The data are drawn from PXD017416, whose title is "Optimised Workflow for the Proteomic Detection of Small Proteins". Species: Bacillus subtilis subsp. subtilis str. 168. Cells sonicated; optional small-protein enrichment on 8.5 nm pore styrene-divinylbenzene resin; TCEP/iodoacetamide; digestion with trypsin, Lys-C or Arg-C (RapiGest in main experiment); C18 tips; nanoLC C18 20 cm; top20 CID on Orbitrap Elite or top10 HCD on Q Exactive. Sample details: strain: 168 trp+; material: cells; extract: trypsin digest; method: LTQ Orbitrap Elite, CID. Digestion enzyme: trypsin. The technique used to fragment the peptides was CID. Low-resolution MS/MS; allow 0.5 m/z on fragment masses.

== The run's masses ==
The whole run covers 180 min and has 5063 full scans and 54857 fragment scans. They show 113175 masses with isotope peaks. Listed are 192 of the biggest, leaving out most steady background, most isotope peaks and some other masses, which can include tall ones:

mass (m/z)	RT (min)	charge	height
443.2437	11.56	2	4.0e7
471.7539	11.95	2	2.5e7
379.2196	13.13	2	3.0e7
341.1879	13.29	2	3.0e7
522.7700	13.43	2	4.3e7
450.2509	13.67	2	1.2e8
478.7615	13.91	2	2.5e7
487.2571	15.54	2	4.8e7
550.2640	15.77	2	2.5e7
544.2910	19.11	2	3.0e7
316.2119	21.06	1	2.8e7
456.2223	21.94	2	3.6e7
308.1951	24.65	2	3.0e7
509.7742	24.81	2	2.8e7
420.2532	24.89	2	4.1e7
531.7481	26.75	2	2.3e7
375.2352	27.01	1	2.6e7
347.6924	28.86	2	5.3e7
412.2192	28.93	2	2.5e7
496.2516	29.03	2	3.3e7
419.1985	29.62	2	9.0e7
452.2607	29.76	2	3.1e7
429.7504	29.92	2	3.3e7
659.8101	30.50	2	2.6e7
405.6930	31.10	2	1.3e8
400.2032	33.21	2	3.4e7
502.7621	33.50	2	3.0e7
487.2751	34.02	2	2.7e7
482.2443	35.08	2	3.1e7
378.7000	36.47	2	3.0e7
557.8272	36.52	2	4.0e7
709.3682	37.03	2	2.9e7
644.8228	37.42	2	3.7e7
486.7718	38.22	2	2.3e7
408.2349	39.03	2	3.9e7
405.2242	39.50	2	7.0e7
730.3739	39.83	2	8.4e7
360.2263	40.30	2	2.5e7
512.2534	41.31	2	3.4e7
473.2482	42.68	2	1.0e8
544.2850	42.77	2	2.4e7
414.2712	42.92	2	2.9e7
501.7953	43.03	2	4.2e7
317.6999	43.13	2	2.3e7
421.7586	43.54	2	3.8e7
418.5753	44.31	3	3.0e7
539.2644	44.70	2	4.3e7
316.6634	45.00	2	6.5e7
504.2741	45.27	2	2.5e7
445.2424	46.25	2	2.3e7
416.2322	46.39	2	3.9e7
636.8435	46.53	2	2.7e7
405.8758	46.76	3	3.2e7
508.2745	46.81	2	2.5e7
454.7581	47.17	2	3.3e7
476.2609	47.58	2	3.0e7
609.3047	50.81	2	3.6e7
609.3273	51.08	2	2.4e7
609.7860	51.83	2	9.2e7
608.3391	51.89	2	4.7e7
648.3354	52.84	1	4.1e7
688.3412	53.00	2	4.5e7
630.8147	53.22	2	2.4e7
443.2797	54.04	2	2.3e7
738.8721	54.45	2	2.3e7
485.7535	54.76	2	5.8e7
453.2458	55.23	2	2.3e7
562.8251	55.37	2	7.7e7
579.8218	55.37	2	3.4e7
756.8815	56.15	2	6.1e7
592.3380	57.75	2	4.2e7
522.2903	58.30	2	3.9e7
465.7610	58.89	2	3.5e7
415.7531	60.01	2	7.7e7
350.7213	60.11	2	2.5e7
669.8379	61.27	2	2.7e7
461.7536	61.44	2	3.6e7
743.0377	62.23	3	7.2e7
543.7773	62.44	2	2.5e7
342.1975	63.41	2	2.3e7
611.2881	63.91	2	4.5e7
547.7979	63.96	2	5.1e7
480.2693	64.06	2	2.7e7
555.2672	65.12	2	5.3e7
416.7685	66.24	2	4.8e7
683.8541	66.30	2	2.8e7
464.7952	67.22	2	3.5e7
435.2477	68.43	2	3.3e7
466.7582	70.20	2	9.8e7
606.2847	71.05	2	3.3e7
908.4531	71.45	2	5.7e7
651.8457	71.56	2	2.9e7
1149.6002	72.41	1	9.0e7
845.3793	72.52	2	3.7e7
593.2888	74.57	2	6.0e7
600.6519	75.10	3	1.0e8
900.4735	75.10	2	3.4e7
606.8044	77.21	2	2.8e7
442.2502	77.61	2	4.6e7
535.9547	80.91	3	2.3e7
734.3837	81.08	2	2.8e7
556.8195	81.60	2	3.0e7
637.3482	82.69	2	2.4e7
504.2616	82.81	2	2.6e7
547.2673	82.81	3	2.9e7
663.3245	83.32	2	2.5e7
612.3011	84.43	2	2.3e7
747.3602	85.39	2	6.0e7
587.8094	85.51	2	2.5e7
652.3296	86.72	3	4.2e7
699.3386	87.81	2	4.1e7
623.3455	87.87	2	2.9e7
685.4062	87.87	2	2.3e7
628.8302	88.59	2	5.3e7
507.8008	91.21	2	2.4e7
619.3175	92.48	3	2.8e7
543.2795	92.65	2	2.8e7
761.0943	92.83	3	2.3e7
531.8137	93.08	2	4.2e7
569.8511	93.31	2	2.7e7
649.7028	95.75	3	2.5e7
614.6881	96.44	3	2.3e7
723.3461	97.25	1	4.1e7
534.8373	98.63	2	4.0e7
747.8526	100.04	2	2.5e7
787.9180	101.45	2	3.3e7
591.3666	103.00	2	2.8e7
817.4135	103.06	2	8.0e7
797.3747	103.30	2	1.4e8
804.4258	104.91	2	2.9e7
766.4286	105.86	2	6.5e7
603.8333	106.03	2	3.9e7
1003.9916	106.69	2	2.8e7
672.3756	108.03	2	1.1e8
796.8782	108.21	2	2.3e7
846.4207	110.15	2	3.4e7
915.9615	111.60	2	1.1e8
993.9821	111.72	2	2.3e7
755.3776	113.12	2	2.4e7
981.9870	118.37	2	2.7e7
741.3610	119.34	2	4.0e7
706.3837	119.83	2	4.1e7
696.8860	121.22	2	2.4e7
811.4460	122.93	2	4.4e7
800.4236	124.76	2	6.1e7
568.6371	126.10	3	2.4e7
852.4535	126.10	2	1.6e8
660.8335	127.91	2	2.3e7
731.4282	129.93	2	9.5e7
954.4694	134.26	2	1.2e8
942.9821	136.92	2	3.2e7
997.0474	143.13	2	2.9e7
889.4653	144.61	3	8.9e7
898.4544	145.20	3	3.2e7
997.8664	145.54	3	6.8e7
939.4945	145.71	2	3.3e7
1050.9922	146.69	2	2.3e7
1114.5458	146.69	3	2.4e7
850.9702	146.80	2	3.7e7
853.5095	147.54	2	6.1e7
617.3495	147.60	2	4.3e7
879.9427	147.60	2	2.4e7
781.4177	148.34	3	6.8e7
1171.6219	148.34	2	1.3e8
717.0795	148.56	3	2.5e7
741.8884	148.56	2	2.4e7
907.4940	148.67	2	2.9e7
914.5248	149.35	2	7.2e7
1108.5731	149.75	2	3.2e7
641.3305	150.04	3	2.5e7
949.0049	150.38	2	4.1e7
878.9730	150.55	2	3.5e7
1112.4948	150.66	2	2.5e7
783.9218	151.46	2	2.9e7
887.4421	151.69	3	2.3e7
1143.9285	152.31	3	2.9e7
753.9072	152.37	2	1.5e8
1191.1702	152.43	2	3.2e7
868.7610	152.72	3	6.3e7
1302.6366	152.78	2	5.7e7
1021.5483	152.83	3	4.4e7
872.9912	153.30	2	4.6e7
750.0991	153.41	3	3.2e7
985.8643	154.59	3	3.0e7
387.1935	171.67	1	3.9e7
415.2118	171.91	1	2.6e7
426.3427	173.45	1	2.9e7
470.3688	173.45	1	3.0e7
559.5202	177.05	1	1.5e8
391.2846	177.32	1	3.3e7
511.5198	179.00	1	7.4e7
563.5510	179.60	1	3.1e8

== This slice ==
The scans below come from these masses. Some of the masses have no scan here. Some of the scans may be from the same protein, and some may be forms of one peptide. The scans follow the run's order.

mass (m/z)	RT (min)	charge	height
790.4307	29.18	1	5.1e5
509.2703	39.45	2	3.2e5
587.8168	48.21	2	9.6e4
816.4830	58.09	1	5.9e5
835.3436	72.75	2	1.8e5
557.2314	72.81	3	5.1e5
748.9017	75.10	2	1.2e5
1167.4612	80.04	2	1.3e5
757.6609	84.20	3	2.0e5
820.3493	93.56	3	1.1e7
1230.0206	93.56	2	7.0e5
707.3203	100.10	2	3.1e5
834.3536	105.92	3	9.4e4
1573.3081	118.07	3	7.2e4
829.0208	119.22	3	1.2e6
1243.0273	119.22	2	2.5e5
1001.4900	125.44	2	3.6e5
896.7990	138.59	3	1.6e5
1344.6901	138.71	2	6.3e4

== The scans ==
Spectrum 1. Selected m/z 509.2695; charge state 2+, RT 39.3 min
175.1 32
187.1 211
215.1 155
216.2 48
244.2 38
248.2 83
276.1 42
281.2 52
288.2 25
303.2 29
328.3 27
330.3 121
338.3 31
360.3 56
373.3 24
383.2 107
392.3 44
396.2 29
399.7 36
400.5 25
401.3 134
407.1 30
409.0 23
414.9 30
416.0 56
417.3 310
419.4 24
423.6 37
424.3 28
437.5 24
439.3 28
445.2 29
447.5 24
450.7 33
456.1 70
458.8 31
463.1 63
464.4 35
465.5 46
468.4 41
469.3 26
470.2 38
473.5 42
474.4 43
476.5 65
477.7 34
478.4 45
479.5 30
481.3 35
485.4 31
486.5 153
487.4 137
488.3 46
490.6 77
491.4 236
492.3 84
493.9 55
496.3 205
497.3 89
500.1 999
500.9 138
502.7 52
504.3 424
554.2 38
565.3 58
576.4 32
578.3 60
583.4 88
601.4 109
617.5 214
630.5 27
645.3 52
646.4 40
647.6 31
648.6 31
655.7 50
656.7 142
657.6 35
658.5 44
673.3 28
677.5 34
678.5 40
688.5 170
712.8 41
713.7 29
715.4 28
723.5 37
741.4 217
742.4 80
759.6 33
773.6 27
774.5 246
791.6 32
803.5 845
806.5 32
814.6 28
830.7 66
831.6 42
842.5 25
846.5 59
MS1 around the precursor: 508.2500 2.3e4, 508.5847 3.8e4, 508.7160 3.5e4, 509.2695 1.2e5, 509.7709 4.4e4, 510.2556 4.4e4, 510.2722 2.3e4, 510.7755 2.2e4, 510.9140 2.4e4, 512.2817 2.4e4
Ions assigned: 175.1 [y1+ +R], 303.2 [y2+ +Q], 360.3 [y3+ +G], 417.3 [y4+ +G], 504.3 [y5+ +S], 617.5 [y6+ +L], 688.5 [y7+ +A], 803.5 [y8+ +D], 215.1 [b2+ +TL], 330.3 [b3+ +D], 401.3 [b4+ +A], 601.4 [b6+ +LS], 658.5 [b7+ +G], 715.4 [b8+ +G], 383.2 [b4-H2O+], 496.3 [b5-H2O+], 583.4 [b6-H2O+], 187.1 [a2+], 373.3 [a4+], 500.1 [parent-H2O++], 497.3 [b5-H2O+ isotope]
Proposed sequence: TLDALSGGQR
Est. probability: 0.99

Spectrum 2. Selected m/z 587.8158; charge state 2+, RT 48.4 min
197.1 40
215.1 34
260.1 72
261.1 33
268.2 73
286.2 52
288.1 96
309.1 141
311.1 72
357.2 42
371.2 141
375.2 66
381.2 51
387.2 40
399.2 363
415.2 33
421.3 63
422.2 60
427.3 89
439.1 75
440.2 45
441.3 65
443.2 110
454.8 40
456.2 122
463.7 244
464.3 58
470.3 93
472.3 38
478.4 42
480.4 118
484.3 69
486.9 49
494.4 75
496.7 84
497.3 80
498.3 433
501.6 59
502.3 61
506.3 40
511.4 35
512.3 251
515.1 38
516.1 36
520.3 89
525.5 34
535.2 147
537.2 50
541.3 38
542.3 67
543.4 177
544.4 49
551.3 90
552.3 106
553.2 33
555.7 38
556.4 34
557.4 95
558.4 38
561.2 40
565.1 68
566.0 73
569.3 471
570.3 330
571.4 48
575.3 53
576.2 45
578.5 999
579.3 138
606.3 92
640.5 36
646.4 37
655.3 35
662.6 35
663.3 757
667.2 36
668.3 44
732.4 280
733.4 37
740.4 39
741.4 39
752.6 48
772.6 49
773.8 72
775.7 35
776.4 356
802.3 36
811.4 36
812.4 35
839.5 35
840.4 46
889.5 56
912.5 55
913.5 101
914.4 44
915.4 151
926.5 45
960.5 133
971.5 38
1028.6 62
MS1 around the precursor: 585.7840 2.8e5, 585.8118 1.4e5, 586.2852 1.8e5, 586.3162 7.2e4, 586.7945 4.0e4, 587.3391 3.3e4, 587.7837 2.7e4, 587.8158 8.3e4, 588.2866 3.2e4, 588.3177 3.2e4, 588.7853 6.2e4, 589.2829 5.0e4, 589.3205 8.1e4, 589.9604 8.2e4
Ions assigned: 421.3 [y4+], 535.2 [y5+ +N], 606.3 [y6+ +A], 663.3 [y7+ +G], 776.4 [y8+ +I], 889.5 [y9+ +L], 960.5 [y10+ +A], 215.1 [b2+ +IT], 286.2 [b3+ +A], 399.2 [b4+ +L], 512.3 [b5+ +I], 569.3 [b6+ +G], 640.5 [b7+ +A], 811.4 [b9+ +NG], 971.5 [b10+ +C[+57.0215]], 1028.6 [b11+ +G], 197.1 [b2-H2O+], 268.2 [b3-H2O+], 381.2 [b4-H2O+], 494.4 [b5-H2O+], 551.3 [b6-H2O+], 371.2 [a4+], 484.3 [a5+], 578.5 [parent-H2O++]
Proposed sequence: ITALIGANGC[+57.0215]GK
Est. probability: 0.99

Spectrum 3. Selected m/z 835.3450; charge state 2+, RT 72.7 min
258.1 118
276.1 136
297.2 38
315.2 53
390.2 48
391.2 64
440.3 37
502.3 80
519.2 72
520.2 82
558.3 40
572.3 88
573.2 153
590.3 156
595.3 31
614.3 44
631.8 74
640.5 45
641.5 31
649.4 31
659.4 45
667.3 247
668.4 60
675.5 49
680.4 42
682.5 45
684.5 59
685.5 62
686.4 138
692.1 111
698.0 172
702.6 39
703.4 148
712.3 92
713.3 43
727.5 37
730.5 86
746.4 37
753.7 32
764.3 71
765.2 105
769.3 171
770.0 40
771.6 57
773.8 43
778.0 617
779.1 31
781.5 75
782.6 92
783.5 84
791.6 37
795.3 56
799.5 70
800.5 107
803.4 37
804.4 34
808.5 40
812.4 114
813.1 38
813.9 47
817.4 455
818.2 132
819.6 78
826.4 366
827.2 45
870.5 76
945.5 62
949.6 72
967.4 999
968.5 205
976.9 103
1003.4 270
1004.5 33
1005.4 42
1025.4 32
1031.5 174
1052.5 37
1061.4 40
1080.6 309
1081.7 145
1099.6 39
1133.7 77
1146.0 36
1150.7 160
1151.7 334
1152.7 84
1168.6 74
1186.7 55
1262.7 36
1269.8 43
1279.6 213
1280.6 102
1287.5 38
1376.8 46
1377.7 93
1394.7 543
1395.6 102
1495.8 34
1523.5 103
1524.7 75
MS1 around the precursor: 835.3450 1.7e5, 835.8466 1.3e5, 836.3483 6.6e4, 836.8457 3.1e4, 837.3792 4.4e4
Ions assigned: 391.2 [y3+ +DEK], 520.2 [y4+ +E], 667.3 [y5+ +F], 967.4 [y7+ +HY], 1080.6 [y8+ +I], 1151.7 [y9+ +A], 1280.6 [y10+ +E], 1394.7 [y11+ +N], 778.0 [y12++ +C[+57.0215]], 276.1 [b2+ +DC[+57.0215]], 390.2 [b3+ +N], 519.2 [b4+ +E], 590.3 [b5+ +A], 703.4 [b6+ +I], 1003.4 [b8+ +HY], 1279.6 [b10+ +FE], 649.4 [y5-H2O+], 949.6 [y7-H2O+], 1377.7 [y11-NH3+], 258.1 [b2-H2O+], 572.3 [b5-H2O+], 573.2 [b5-NH3+], 686.4 [b6-NH3+], 698.0 [y11++ or b11++], 812.4 [y6-H2O+ or a7+], 826.4 [parent-H2O++], 668.4 [y5+ isotope], 968.5 [y7+ isotope], 1004.5 [b8+ isotope], 1081.7 [y8+ isotope], 1152.7 [y9+ isotope], 1395.6 [y11+ isotope]
Proposed sequence: DC[+57.0215]NEAIHYFEDEK
Est. probability: 0.99

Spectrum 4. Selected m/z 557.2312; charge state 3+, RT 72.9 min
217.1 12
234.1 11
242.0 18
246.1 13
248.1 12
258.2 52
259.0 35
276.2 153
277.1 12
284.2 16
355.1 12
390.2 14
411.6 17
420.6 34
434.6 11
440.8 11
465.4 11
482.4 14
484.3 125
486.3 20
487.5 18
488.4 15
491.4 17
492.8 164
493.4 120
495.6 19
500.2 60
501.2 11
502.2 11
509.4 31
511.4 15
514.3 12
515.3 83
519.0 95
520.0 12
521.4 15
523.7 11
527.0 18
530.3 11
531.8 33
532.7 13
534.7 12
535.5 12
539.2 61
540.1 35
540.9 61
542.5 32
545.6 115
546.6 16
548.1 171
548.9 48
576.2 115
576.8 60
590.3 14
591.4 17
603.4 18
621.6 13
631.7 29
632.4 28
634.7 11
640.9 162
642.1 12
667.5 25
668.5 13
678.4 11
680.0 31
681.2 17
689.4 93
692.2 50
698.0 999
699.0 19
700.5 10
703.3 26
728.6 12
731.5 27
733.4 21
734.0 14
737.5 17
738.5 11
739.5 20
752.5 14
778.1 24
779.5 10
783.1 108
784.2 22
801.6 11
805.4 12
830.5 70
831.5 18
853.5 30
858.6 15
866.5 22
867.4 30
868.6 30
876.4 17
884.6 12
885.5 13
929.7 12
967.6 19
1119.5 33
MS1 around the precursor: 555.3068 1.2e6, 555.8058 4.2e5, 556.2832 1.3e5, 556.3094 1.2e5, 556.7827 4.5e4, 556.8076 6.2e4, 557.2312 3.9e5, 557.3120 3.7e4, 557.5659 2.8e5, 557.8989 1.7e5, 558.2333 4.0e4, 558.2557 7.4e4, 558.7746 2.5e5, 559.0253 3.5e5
Same neutral mass as scan 3, at another charge and at about the same time. Recurring here: scan 3's b6+, y5+ and y12++.
Ions assigned: 667.5 [y5+], 830.5 [y6+ +Y], 484.3 [y7++ +H], 540.9 [y8++ +I], 640.9 [y10++ +EA], 778.1 [y12++ +C[+57.0215]N], 703.3 [b6+], 420.6 [b7++ +H], 493.4 [b8-H2O++], 276.2 [y2+ or b2+], 519.0 [b4+ or y12+++], 576.2 [y9++ or b9++], 698.0 [y11++ or b11++], 668.5 [y5+ isotope], 831.5 [y6+ isotope]
Proposed sequence: DC[+57.0215]NEAIHYFEDEK
Est. probability: 0.99

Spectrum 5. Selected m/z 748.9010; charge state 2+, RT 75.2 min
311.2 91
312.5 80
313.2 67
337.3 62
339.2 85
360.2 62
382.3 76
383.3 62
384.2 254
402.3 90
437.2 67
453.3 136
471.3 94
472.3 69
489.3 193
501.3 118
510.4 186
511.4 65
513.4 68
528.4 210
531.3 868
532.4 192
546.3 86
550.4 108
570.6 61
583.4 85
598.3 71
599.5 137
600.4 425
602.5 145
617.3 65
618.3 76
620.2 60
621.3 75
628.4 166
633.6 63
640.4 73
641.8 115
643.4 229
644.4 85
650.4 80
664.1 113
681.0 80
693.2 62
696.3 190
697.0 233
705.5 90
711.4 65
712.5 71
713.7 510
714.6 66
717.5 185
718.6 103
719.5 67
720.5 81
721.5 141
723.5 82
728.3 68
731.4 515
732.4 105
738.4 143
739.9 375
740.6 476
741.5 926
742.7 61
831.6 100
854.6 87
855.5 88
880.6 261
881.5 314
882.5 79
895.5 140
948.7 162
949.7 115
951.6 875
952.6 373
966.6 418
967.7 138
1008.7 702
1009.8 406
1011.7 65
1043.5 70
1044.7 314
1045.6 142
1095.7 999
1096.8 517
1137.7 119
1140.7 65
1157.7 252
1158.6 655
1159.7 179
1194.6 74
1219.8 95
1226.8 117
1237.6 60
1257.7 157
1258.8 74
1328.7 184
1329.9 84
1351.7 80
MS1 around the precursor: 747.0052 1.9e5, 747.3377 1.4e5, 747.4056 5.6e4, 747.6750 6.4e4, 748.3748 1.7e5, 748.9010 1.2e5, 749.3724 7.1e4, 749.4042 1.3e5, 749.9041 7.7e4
Ions assigned: 531.3 [y4+], 644.4 [y5+ +L], 741.5 [y6+ +P], 854.6 [y7+ +I], 951.6 [y8+ +P], 1008.7 [y9+ +G], 1095.7 [y10+ +S], 705.5 [y14++], 402.3 [b5+], 489.3 [b6+ +S], 546.3 [b7+ +G], 643.4 [b8+ +P], 966.6 [b11+ +IPL], 513.4 [y4-H2O+], 384.2 [b5-H2O+], 471.3 [b6-H2O+], 528.4 [b7-H2O+], 738.4 [b9-H2O+], 948.7 [b11-H2O+], 739.9 [parent-H2O++], 532.4 [y4+ isotope], 742.7 [y6+ isotope], 949.7 [b11-H2O+ isotope], 952.6 [y8+ isotope], 967.7 [b11+ isotope], 1009.8 [y9+ isotope], 1096.8 [y10+ isotope]
Proposed sequence: SGASVSGPIPLPTE[+57.0215]K
Est. probability: 0.65
Lower-ranked matches: SGASVSGPIPLPTEK[+57.0215] (confidence 0.05)

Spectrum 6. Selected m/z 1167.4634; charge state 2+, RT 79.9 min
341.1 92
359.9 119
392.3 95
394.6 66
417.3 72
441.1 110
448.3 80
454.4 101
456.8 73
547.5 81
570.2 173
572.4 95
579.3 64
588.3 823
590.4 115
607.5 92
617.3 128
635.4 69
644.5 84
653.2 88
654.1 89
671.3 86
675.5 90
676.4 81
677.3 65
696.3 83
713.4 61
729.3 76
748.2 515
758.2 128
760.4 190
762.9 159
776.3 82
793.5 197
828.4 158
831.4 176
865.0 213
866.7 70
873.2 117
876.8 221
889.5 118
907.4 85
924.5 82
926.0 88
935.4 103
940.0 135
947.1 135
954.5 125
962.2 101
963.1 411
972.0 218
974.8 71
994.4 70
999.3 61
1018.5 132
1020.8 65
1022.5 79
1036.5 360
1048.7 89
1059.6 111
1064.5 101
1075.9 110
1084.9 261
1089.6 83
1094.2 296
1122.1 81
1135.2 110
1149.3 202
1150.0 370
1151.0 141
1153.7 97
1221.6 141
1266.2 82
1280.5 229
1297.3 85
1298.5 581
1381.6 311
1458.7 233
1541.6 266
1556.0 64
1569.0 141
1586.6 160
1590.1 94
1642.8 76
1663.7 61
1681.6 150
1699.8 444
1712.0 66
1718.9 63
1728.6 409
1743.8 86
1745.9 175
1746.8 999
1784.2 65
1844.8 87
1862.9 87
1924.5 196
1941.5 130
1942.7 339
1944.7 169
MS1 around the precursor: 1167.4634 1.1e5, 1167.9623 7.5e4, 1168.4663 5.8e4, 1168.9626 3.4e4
Ions assigned: 392.3 [y3+ +DEE], 588.3 [y5+ +PV], 748.2 [y6+ +C[+57.0215]], 1036.5 [y8+ +C[+57.0215]Q], 1221.6 [y10+ +GQ], 1381.6 [y11+ +C[+57.0215]], 1541.6 [y12+ +C[+57.0215]], 1642.8 [y13+ +T], 1699.8 [y14+ +G], 1862.9 [y15+ +Y], 635.4 [b5+], 793.5 [b7+ +GT], 1298.5 [b11+], 1458.7 [b12+ +C[+57.0215]], 1586.6 [b13+ +Q], 1746.8 [b14+ +C[+57.0215]], 1942.7 [b16+ +PV], 1018.5 [y8-H2O+], 1844.8 [y15-H2O+], 454.4 [b4-H2O+], 617.3 [b5-H2O+], 935.4 [b8-H2O+], 1280.5 [b11-H2O+], 1728.6 [b14-H2O+], 607.5 [a5+], 1718.9 [a14+]
Proposed sequence: [+57.0215]-VTTLYGTC[+57.0215]C[+57.0215]GQC[+57.0215]QC[+57.0215]PVDEE
Est. probability: 0.60

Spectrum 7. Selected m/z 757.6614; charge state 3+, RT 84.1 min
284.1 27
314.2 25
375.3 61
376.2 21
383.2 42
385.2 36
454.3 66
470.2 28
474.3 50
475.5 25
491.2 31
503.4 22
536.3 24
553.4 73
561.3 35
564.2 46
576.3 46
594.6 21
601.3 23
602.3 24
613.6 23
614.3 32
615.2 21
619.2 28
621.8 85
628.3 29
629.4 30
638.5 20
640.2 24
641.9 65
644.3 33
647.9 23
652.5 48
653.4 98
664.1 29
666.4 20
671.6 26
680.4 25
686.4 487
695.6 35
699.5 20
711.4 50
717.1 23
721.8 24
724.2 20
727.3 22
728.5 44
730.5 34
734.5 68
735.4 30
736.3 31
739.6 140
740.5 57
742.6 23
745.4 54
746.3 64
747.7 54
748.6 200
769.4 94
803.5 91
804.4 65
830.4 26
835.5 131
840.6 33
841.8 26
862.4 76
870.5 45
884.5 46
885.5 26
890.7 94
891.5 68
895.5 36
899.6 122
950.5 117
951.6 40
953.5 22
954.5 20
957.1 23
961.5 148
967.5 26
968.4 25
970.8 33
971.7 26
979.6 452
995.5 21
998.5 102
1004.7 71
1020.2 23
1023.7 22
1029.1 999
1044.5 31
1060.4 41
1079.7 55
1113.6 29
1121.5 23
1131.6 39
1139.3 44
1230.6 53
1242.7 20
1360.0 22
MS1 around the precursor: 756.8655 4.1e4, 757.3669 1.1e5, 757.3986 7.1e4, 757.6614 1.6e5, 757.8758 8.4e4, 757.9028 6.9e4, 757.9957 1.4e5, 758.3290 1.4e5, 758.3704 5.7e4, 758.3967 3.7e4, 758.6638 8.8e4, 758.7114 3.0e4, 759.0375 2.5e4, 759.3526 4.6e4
Ions assigned: 830.4 [y6+], 967.5 [y7+ +H], 835.5 [y13++], 899.6 [y14++ +Q], 979.6 [y15++ +C[+57.0215]], 1029.1 [y16++ +V], 686.4 [y16+++], 314.2 [b3+ +TIV], 474.3 [b4+ +C[+57.0215]], 602.3 [b5+ +Q], 998.5 [b16++], 950.5 [y7-NH3+], 890.7 [y14-H2O++ or y14-NH3++], 951.6 [y7-NH3+ isotope]
Proposed sequence: TIVC[+57.0215]QDC[+57.0215]NEAIHYFEDEK
Est. probability: 0.99

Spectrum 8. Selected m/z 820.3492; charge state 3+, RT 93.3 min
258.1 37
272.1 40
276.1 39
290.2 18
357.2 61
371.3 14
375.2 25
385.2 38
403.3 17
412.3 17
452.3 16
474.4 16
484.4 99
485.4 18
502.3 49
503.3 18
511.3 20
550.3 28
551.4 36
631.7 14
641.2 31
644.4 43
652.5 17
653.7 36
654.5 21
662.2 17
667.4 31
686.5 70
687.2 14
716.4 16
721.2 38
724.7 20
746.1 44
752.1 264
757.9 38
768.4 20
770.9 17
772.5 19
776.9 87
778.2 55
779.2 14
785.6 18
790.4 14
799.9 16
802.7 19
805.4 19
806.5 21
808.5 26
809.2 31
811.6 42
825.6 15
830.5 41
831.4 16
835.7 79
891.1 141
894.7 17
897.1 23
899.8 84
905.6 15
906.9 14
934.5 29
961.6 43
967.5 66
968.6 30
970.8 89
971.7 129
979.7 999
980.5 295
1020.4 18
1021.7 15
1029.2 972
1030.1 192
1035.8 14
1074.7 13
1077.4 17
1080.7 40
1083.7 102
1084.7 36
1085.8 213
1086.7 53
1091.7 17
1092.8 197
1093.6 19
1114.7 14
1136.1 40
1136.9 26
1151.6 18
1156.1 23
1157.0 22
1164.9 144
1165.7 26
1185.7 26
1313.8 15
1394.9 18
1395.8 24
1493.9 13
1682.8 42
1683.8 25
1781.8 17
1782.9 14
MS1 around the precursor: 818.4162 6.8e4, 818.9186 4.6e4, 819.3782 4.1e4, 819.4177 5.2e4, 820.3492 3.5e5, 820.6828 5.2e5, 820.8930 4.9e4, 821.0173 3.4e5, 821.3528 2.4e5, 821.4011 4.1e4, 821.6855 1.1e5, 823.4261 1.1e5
Relative to scan 7, the neutral mass is about 188.06 Da heavier. The peaks in common include scan 7's y6+, y7+, y14++, y15++, y16++ and y16+++. Shifted by that mass, divided by the ion's charge: that scan's b16++ to 1092.8 (b18++ here).
Ions assigned: 276.1 [y2+ +EK], 667.4 [y5+ +FED], 830.5 [y6+ +Y], 967.5 [y7+ +H], 1080.7 [y8+ +I], 899.8 [y14++], 979.7 [y15++ +C[+57.0215]], 1029.2 [y16++ +V], 686.5 [y16+++], 1085.8 [y17++ +I], 1136.1 [y18++ +T], 757.9 [y18+++], 1164.9 [y19++ +G], 776.9 [y19+++], 897.1 [b15++], 1092.8 [b18++ +FED], 258.1 [y2-H2O+], 272.1 [b3-H2O+], 385.2 [b4-H2O+], 806.5 [b14-H2O++], 961.6 [b16-H2O++], 1083.7 [b18-H2O++], 375.2 [a4+], 484.4 [y7++ or b5-H2O+], 752.1 [y18-H2O+++ or y18-NH3+++], 831.4 [y6+ isotope], 968.6 [y7+ isotope]
Proposed sequence: MGTIVC[+57.0215]QDC[+57.0215]NEAIHYFEDEK
Est. probability: 0.99

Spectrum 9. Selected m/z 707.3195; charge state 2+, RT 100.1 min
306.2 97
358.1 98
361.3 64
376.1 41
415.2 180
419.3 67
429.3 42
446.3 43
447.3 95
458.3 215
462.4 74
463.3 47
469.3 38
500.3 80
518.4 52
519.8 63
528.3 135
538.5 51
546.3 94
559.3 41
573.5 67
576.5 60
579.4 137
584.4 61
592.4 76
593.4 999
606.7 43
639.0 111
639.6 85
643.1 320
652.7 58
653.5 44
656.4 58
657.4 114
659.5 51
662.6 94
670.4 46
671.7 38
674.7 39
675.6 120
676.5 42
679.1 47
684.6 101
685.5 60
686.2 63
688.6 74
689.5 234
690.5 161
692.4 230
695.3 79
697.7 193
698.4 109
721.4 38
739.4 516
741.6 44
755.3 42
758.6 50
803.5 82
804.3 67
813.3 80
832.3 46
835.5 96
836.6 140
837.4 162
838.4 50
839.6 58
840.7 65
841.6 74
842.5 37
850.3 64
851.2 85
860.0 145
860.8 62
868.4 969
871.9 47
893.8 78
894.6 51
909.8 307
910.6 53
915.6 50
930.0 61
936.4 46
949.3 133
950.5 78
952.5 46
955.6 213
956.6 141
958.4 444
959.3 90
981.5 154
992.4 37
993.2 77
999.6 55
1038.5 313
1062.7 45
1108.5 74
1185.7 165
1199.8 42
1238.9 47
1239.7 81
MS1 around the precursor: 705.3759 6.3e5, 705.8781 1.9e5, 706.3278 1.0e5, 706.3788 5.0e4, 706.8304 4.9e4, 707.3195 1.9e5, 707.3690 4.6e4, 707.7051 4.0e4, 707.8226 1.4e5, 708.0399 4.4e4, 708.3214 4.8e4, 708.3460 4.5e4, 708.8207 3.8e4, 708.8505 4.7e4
Ions assigned: 306.2 [y2+ +MR], 419.3 [y3+ +I], 579.4 [y4+ +C[+57.0215]], 739.4 [y5+ +C[+57.0215]], 868.4 [y6+ +E], 981.5 [y7+ +L], 1038.5 [y8+ +G], 1185.7 [y9+ +F], 593.4 [y9++], 643.1 [y10++ +V], 546.3 [b5+], 835.5 [b7+ +EC[+57.0215]], 1108.5 [b9+ +C[+57.0215]I], 1239.7 [b10+ +M], 721.4 [y5-H2O+], 415.2 [b4-H2O+], 528.3 [b5-H2O+], 657.4 [b6-H2O+], 698.4 [parent-H2O++]
Proposed sequence: EVFGLEC[+57.0215]C[+57.0215]IMR
Est. probability: 0.99

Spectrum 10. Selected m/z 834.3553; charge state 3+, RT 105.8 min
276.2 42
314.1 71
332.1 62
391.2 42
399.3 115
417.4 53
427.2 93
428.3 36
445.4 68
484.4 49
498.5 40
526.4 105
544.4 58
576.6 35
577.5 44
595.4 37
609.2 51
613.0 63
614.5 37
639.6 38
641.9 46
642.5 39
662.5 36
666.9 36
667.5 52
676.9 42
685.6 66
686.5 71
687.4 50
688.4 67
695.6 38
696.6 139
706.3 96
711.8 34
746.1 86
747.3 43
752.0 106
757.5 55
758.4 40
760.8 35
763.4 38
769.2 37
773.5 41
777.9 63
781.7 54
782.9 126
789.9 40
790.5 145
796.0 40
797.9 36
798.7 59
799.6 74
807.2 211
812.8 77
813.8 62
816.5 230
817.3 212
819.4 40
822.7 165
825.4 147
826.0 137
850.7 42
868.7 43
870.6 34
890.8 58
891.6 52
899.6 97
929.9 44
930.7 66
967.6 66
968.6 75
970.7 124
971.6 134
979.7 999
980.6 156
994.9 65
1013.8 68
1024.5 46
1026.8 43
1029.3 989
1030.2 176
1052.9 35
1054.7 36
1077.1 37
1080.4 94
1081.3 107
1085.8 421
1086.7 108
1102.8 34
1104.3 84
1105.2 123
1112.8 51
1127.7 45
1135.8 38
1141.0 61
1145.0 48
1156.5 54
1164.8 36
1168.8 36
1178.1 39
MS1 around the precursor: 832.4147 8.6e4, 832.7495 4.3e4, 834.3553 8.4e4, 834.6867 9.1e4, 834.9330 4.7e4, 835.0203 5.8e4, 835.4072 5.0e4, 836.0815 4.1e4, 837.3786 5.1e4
Compared with scan 8, the neutral mass is about 42.02 Da heavier. The peaks in common include scan 8's y2+, y8+, y14++, y15++, y16++ and y17++.
Ions assigned: 276.2 [y2+ +EK], 391.2 [y3+ +D], 1080.4 [y8+], 899.6 [y14++], 979.7 [y15++ +C[+57.0215]], 1029.3 [y16++ +V], 1085.8 [y17++ +I], 332.1 [b3+ +[+42.0106]-MGT], 544.4 [b5+ +IV], 427.2 [b4-H2O+], 526.4 [b5-H2O+], 1104.3 [b18-H2O++], 428.3 [b4-H2O+ isotope]
Proposed sequence: [+42.0106]-MGTIVC[+57.0215]QDC[+57.0215]NEAIHYFEDEK
Est. probability: 0.99

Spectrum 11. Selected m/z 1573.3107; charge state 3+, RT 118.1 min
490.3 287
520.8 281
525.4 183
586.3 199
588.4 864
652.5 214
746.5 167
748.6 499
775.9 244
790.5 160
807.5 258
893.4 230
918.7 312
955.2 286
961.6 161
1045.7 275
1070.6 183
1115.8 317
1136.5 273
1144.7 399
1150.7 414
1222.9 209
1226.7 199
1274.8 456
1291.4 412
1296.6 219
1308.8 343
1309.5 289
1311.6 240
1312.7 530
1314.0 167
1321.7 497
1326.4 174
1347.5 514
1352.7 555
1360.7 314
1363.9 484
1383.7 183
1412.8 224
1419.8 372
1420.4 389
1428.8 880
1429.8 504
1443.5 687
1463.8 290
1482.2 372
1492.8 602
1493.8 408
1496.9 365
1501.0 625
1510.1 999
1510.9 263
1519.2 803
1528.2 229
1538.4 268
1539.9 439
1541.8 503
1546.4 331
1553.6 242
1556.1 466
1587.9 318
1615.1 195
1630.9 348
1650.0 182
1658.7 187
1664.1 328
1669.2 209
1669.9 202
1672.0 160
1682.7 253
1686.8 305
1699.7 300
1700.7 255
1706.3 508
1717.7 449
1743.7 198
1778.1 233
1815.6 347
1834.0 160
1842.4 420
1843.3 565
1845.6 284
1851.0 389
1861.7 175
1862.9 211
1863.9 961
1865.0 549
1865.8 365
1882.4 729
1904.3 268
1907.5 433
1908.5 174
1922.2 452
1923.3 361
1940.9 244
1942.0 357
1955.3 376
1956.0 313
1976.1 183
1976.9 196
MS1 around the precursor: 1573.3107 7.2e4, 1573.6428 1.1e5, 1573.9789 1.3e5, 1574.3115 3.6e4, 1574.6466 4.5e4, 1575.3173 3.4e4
Ions assigned: 588.4 [y5+], 748.6 [y6+ +C[+57.0215]], 1541.8 [y12+], 1699.7 [y14+ +GT], 1976.1 [y16+ +LY], 1907.5 [y31++], 790.5 [b7+], 1630.9 [b14+], 1940.9 [b16+ +YF], 1321.7 [b22++], 1428.8 [b24++ +TL], 1778.1 [b30++], 1922.2 [b32++ +QC[+57.0215]], 1682.7 [y14-NH3+], 1700.7 [y14+ isotope], 1942.0 [b16+ isotope]
Proposed sequence: MGTIVC[+57.0215]QDC[+57.0215]N[+0.9840]EAIHYFEDEKVTTLYGTC[+57.0215]C[+57.0215]GQC[+57.0215]QC[+57.0215]PVDEE
Est. probability: 0.55
Lower-ranked matches: MGTIVC[+57.0215]QDC[+57.0215]NEAIHYFEDEKVTTLYGTC[+57.0215]C[+57.0215]GQC[+57.0215]QC[+57.0215]PVDEE with an M+1 precursor (confidence 0.05)

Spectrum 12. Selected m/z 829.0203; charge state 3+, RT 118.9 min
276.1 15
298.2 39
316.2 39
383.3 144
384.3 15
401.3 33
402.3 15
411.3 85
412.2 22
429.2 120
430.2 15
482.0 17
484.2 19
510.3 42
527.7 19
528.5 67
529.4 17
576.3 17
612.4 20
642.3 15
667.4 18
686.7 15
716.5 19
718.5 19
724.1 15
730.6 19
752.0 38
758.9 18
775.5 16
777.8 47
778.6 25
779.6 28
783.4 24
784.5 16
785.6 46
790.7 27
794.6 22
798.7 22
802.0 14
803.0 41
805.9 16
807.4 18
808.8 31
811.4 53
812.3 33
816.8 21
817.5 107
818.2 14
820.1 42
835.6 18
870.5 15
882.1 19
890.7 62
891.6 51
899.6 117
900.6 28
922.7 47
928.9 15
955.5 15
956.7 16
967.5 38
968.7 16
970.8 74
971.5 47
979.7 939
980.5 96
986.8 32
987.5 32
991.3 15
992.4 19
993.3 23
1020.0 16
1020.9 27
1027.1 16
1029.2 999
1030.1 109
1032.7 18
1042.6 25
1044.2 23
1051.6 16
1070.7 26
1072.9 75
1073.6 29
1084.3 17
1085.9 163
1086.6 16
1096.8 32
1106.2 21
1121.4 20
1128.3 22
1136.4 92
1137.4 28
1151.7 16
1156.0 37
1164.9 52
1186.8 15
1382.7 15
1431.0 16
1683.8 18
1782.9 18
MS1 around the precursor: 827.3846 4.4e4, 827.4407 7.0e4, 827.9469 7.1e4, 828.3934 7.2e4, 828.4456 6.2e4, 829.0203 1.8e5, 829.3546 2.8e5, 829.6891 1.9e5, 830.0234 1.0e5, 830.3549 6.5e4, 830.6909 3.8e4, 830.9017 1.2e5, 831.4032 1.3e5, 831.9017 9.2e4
Relative to scan 8, the neutral mass is about 26.01 Da heavier. Shared peaks include scan 8's y7+, y14++, y15++, y16++, y17++ and y18++.
Ions assigned: 967.5 [y7+], 777.8 [y12++], 899.6 [y14++ +QD], 979.7 [y15++ +C[+57.0215]], 1029.2 [y16++ +V], 1085.9 [y17++ +I], 1136.4 [y18++ +T], 316.2 [b3+ +[+26.0157]-MGT], 429.2 [b4+ +I], 528.5 [b5+ +V], 298.2 [b3-H2O+], 411.3 [b4-H2O+], 510.3 [b5-H2O+], 412.2 [b4-H2O+ isotope], 430.2 [b4+ isotope], 529.4 [b5+ isotope]
Proposed sequence: [+26.0157]-MGTIVC[+57.0215]QDC[+57.0215]NEAIHYFEDEK
Est. probability: 0.80

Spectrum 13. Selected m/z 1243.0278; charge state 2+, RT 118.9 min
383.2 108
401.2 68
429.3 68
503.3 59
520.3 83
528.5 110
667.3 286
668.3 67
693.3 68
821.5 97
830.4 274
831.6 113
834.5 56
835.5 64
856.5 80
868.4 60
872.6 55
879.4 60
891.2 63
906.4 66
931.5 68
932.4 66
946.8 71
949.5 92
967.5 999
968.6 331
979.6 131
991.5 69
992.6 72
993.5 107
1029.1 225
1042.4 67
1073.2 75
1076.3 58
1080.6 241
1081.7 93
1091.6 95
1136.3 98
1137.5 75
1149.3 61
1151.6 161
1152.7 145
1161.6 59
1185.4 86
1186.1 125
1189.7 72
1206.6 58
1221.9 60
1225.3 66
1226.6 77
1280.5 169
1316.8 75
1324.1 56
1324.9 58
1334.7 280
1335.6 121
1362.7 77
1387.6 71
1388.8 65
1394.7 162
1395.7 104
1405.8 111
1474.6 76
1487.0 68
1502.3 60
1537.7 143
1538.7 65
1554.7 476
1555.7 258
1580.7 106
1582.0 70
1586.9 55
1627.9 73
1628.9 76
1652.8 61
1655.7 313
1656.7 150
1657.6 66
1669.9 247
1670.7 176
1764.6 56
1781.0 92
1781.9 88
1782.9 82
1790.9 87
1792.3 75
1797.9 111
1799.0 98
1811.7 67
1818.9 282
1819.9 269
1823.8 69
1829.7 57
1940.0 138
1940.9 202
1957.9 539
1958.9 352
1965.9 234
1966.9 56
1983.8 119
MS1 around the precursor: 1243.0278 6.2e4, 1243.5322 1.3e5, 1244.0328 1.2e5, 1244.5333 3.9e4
Against scan 8, this peptide measures about 26.02 Da heavier. Shared peaks include scan 8's y5+, y6+, y7+, y8+, y15++, y16++ and y18++.
Ions assigned: 520.3 [y4+], 667.3 [y5+ +F], 830.4 [y6+ +Y], 967.5 [y7+ +H], 1080.6 [y8+ +I], 1151.6 [y9+ +A], 1280.5 [y10+ +E], 1394.7 [y11+ +N], 1554.7 [y12+ +C[+57.0215]], 1669.9 [y13+ +D], 835.5 [y13++], 1797.9 [y14+ +Q], 1957.9 [y15+ +C[+57.0215]], 979.6 [y15++], 1029.1 [y16++ +V], 1136.3 [y18++ +TI], 429.3 [b4+], 528.5 [b5+ +V], 931.5 [b8+ +C[+57.0215]QD], 1091.6 [b9+ +C[+57.0215]], 1334.7 [b11+ +NE], 1655.7 [b14+ +AIH], 1818.9 [b15+ +Y], 1965.9 [b16+ +F], 503.3 [y4-NH3+], 949.5 [y7-H2O+], 1537.7 [y12-NH3+], 1940.9 [y15-NH3+], 1387.6 [b12-H2O+], 668.3 [y5+ isotope], 831.6 [y6+ isotope], 968.6 [y7+ isotope], 1081.7 [y8+ isotope], 1152.7 [y9+ isotope], 1335.6 [b11+ isotope], 1388.8 [b12-H2O+ isotope], 1395.7 [y11+ isotope], 1538.7 [y12-NH3+ isotope], 1555.7 [y12+ isotope], 1656.7 [b14+ isotope], 1670.7 [y13+ isotope], 1799.0 [y14+ isotope], 1819.9 [b15+ isotope], 1958.9 [y15+ isotope], 1966.9 [b16+ isotope]
Proposed sequence: [+26.0157]-MGTIVC[+57.0215]QDC[+57.0215]NEAIHYFEDEK
Est. probability: 0.80

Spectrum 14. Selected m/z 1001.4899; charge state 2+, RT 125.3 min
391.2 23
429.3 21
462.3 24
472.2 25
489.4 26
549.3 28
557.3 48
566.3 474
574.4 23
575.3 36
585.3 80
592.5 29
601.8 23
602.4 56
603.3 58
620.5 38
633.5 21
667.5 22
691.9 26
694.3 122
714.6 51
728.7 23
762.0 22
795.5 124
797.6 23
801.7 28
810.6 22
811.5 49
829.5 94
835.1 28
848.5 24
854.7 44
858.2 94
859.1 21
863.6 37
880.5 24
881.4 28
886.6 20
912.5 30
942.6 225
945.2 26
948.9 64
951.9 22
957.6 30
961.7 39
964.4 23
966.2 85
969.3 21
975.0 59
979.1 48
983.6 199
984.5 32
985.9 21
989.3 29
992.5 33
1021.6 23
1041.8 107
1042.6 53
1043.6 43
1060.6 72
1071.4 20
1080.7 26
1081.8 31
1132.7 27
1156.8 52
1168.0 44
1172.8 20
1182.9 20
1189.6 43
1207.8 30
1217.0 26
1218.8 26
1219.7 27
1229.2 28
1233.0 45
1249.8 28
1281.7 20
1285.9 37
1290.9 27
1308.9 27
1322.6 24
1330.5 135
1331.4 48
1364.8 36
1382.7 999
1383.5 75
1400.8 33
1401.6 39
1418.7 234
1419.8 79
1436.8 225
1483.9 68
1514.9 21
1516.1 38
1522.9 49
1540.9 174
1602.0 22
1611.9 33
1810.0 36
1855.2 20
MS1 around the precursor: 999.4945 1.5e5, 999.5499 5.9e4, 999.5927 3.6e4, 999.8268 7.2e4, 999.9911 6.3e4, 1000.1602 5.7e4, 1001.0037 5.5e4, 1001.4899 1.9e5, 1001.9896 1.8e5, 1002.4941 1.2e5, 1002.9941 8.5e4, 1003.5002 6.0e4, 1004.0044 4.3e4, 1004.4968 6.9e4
Ions assigned: 566.3 [y4+], 694.3 [y5+ +Q], 795.5 [y6+ +T], 942.6 [y7+ +F], 1041.8 [y8+ +V], 1156.8 [y9+ +D], 1382.7 [y11+ +PE], 1483.9 [y12+ +T], 1540.9 [y13+ +G], 1611.9 [y14+ +A], 462.3 [b4+], 620.5 [b6+ +GT], 961.7 [b9+ +PED], 1060.6 [b10+ +V], 1207.8 [b11+ +F], 1436.8 [b13+ +TQ], 1364.8 [y11-H2O+], 1522.9 [y13-H2O+], 602.4 [b6-H2O+], 603.3 [b6-NH3+], 829.5 [b8-NH3+], 1418.7 [b13-H2O+], 1810.0 [b16-H2O+]
Proposed sequence: IYNAGTPEDVFTQPFFR
Est. probability: 0.99

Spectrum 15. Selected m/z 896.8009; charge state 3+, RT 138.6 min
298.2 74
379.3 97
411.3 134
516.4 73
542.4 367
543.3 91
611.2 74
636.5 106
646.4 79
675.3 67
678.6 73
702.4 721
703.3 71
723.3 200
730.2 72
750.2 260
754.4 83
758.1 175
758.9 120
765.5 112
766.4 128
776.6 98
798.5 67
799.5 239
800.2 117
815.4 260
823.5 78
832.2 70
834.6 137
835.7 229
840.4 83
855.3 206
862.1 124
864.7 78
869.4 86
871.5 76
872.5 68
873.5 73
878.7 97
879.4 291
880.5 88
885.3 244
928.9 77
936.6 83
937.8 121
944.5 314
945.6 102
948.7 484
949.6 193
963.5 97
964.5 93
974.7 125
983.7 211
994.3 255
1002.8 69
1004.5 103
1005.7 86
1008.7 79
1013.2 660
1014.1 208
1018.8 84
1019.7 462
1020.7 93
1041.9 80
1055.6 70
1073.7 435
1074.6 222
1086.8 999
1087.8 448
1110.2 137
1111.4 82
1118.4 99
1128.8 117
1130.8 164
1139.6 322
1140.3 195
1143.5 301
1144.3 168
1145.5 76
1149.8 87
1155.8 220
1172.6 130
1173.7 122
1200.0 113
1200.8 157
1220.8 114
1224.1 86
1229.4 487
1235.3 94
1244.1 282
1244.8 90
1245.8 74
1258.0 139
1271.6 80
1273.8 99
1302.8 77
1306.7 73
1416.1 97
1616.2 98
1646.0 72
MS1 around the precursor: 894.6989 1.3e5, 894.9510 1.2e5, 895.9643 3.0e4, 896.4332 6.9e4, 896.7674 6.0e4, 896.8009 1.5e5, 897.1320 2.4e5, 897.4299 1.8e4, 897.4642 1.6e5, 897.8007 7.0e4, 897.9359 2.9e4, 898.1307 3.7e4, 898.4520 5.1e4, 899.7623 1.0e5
Ions assigned: 379.3 [y3+ +FGR], 542.4 [y4+ +Y], 702.4 [y5+ +C[+57.0215]], 815.4 [y6+ +L], 944.5 [y7+ +E], 1073.7 [y8+ +E], 1172.6 [y9+ +V], 1273.8 [y10+ +T], 835.7 [y14++], 983.7 [y17++ +PQA], 1139.6 [y20++ +PQS], 411.3 [b4+], 636.5 [b6+ +PQ], 948.7 [b9+ +SPQ], 1019.7 [b10+ +A], 1245.8 [b12+ +PE], 1302.8 [b13+ +G], 1616.2 [b16+ +LTV], 937.8 [b18++ +EE], 994.3 [b19++ +L], 1155.8 [b21++ +C[+57.0215]Y], 1229.4 [b22++ +F], 1258.0 [b23++ +G], 798.5 [y6-NH3+], 1055.6 [y8-H2O+], 974.7 [y17-H2O++], 1130.8 [y20-H2O++], 1002.8 [b10-NH3+], 750.2 [b15-H2O++], 543.3 [y4+ isotope], 703.3 [y5+ isotope], 945.6 [y7+ isotope], 949.6 [b9+ isotope], 1020.7 [b10+ isotope], 1074.6 [y8+ isotope], 1173.7 [y9+ isotope]
Proposed sequence: LAILPQSPQAPEGLTVEELC[+57.0215]YFGR
Est. probability: 0.90

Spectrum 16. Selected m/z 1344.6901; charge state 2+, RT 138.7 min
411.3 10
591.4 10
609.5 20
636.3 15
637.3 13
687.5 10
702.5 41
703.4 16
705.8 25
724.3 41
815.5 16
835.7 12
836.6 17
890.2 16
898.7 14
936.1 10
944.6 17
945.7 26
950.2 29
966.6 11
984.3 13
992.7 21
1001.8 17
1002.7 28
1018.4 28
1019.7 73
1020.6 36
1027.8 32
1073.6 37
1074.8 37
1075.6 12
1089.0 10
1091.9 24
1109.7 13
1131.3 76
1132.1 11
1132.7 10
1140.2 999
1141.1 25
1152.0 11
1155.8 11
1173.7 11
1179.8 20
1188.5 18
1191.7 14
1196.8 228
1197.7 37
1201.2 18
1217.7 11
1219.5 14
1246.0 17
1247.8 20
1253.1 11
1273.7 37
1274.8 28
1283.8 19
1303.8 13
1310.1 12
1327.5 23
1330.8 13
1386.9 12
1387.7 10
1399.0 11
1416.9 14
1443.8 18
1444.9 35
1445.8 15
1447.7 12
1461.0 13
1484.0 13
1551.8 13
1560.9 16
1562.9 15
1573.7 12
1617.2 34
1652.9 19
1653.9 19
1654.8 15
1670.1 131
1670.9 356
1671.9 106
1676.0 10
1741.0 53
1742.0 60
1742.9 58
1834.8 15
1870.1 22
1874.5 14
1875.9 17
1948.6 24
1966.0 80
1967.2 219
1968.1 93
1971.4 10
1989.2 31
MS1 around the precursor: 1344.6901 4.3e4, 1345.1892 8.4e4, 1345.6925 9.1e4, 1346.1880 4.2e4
The same neutral mass as scan 15, at another charge and at about the same time. The peaks in common include scan 15's b10+, y5+, y8+ and y10+.
Ions assigned: 702.5 [y5+], 1073.6 [y8+ +EEL], 1273.7 [y10+ +TV], 1670.1 [y14+], 1741.0 [y15+ +A], 1966.0 [y17+ +PQ], 1019.7 [b10+], 705.8 [b7-H2O+], 1002.7 [b10-NH3+], 703.4 [y5+ isotope], 1020.6 [b10+ isotope], 1274.8 [y10+ isotope], 1742.0 [y15+ isotope]
Proposed sequence: LAILPQSPQAPEGLTVEELC[+57.0215]YFGR
Est. probability: 0.99

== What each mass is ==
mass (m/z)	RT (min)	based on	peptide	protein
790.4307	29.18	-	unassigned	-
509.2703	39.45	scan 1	TLDALSGGQR	yfmF
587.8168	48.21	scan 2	ITALIGANGC[+57.0215]GK	yfmF
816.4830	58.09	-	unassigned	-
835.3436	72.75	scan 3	DC[+57.0215]NEAIHYFEDEK	ykzW
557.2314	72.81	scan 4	DC[+57.0215]NEAIHYFEDEK	ykzW
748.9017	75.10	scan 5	SGASVSGPIPLPTE[+57.0215]K (uncertain)	rpsJ, if the peptide is right
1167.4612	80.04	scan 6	[+57.0215]-VTTLYGTC[+57.0215]C[+57.0215]GQC[+57.0215]QC[+57.0215]PVDEE (uncertain)	ykzW, if the peptide is right
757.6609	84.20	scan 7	TIVC[+57.0215]QDC[+57.0215]NEAIHYFEDEK	ykzW
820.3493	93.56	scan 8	MGTIVC[+57.0215]QDC[+57.0215]NEAIHYFEDEK	ykzW
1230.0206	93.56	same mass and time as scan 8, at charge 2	MGTIVC[+57.0215]QDC[+57.0215]NEAIHYFEDEK	ykzW
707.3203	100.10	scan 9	EVFGLEC[+57.0215]C[+57.0215]IMR	yfmF
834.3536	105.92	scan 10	[+42.0106]-MGTIVC[+57.0215]QDC[+57.0215]NEAIHYFEDEK	ykzW
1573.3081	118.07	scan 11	MGTIVC[+57.0215]QDC[+57.0215]N[+0.9840]EAIHYFEDEKVTTLYGTC[+57.0215]C[+57.0215]GQC[+57.0215]QC[+57.0215]PVDEE (uncertain)	ykzW, if the peptide is right
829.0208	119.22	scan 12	[+26.0157]-MGTIVC[+57.0215]QDC[+57.0215]NEAIHYFEDEK (uncertain)	ykzW, if the peptide is right
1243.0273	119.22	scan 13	[+26.0157]-MGTIVC[+57.0215]QDC[+57.0215]NEAIHYFEDEK (uncertain)	ykzW, if the peptide is right
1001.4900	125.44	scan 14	IYNAGTPEDVFTQPFFR	yfmF
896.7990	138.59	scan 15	LAILPQSPQAPEGLTVEELC[+57.0215]YFGR	yfmF
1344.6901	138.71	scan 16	LAILPQSPQAPEGLTVEELC[+57.0215]YFGR	yfmF

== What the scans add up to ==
- Scans 1, 2, 9, 14, 15 and 16: 5 peptides of Fe(3+)-citrate import ATP-binding protein YfmF (yfmF, O34510). These scans cover residues 31-42, 79-102, 136-145 and 218-245 of its 266 residues.
- Scans 3, 4, 7, 8 and 10: 3 peptides of Uncharacterized protein YkzW (ykzW, C0H410). These scans cover residues 1-20 of its 39 residues. Scans 6, 11, 12 and 13 may belong here too.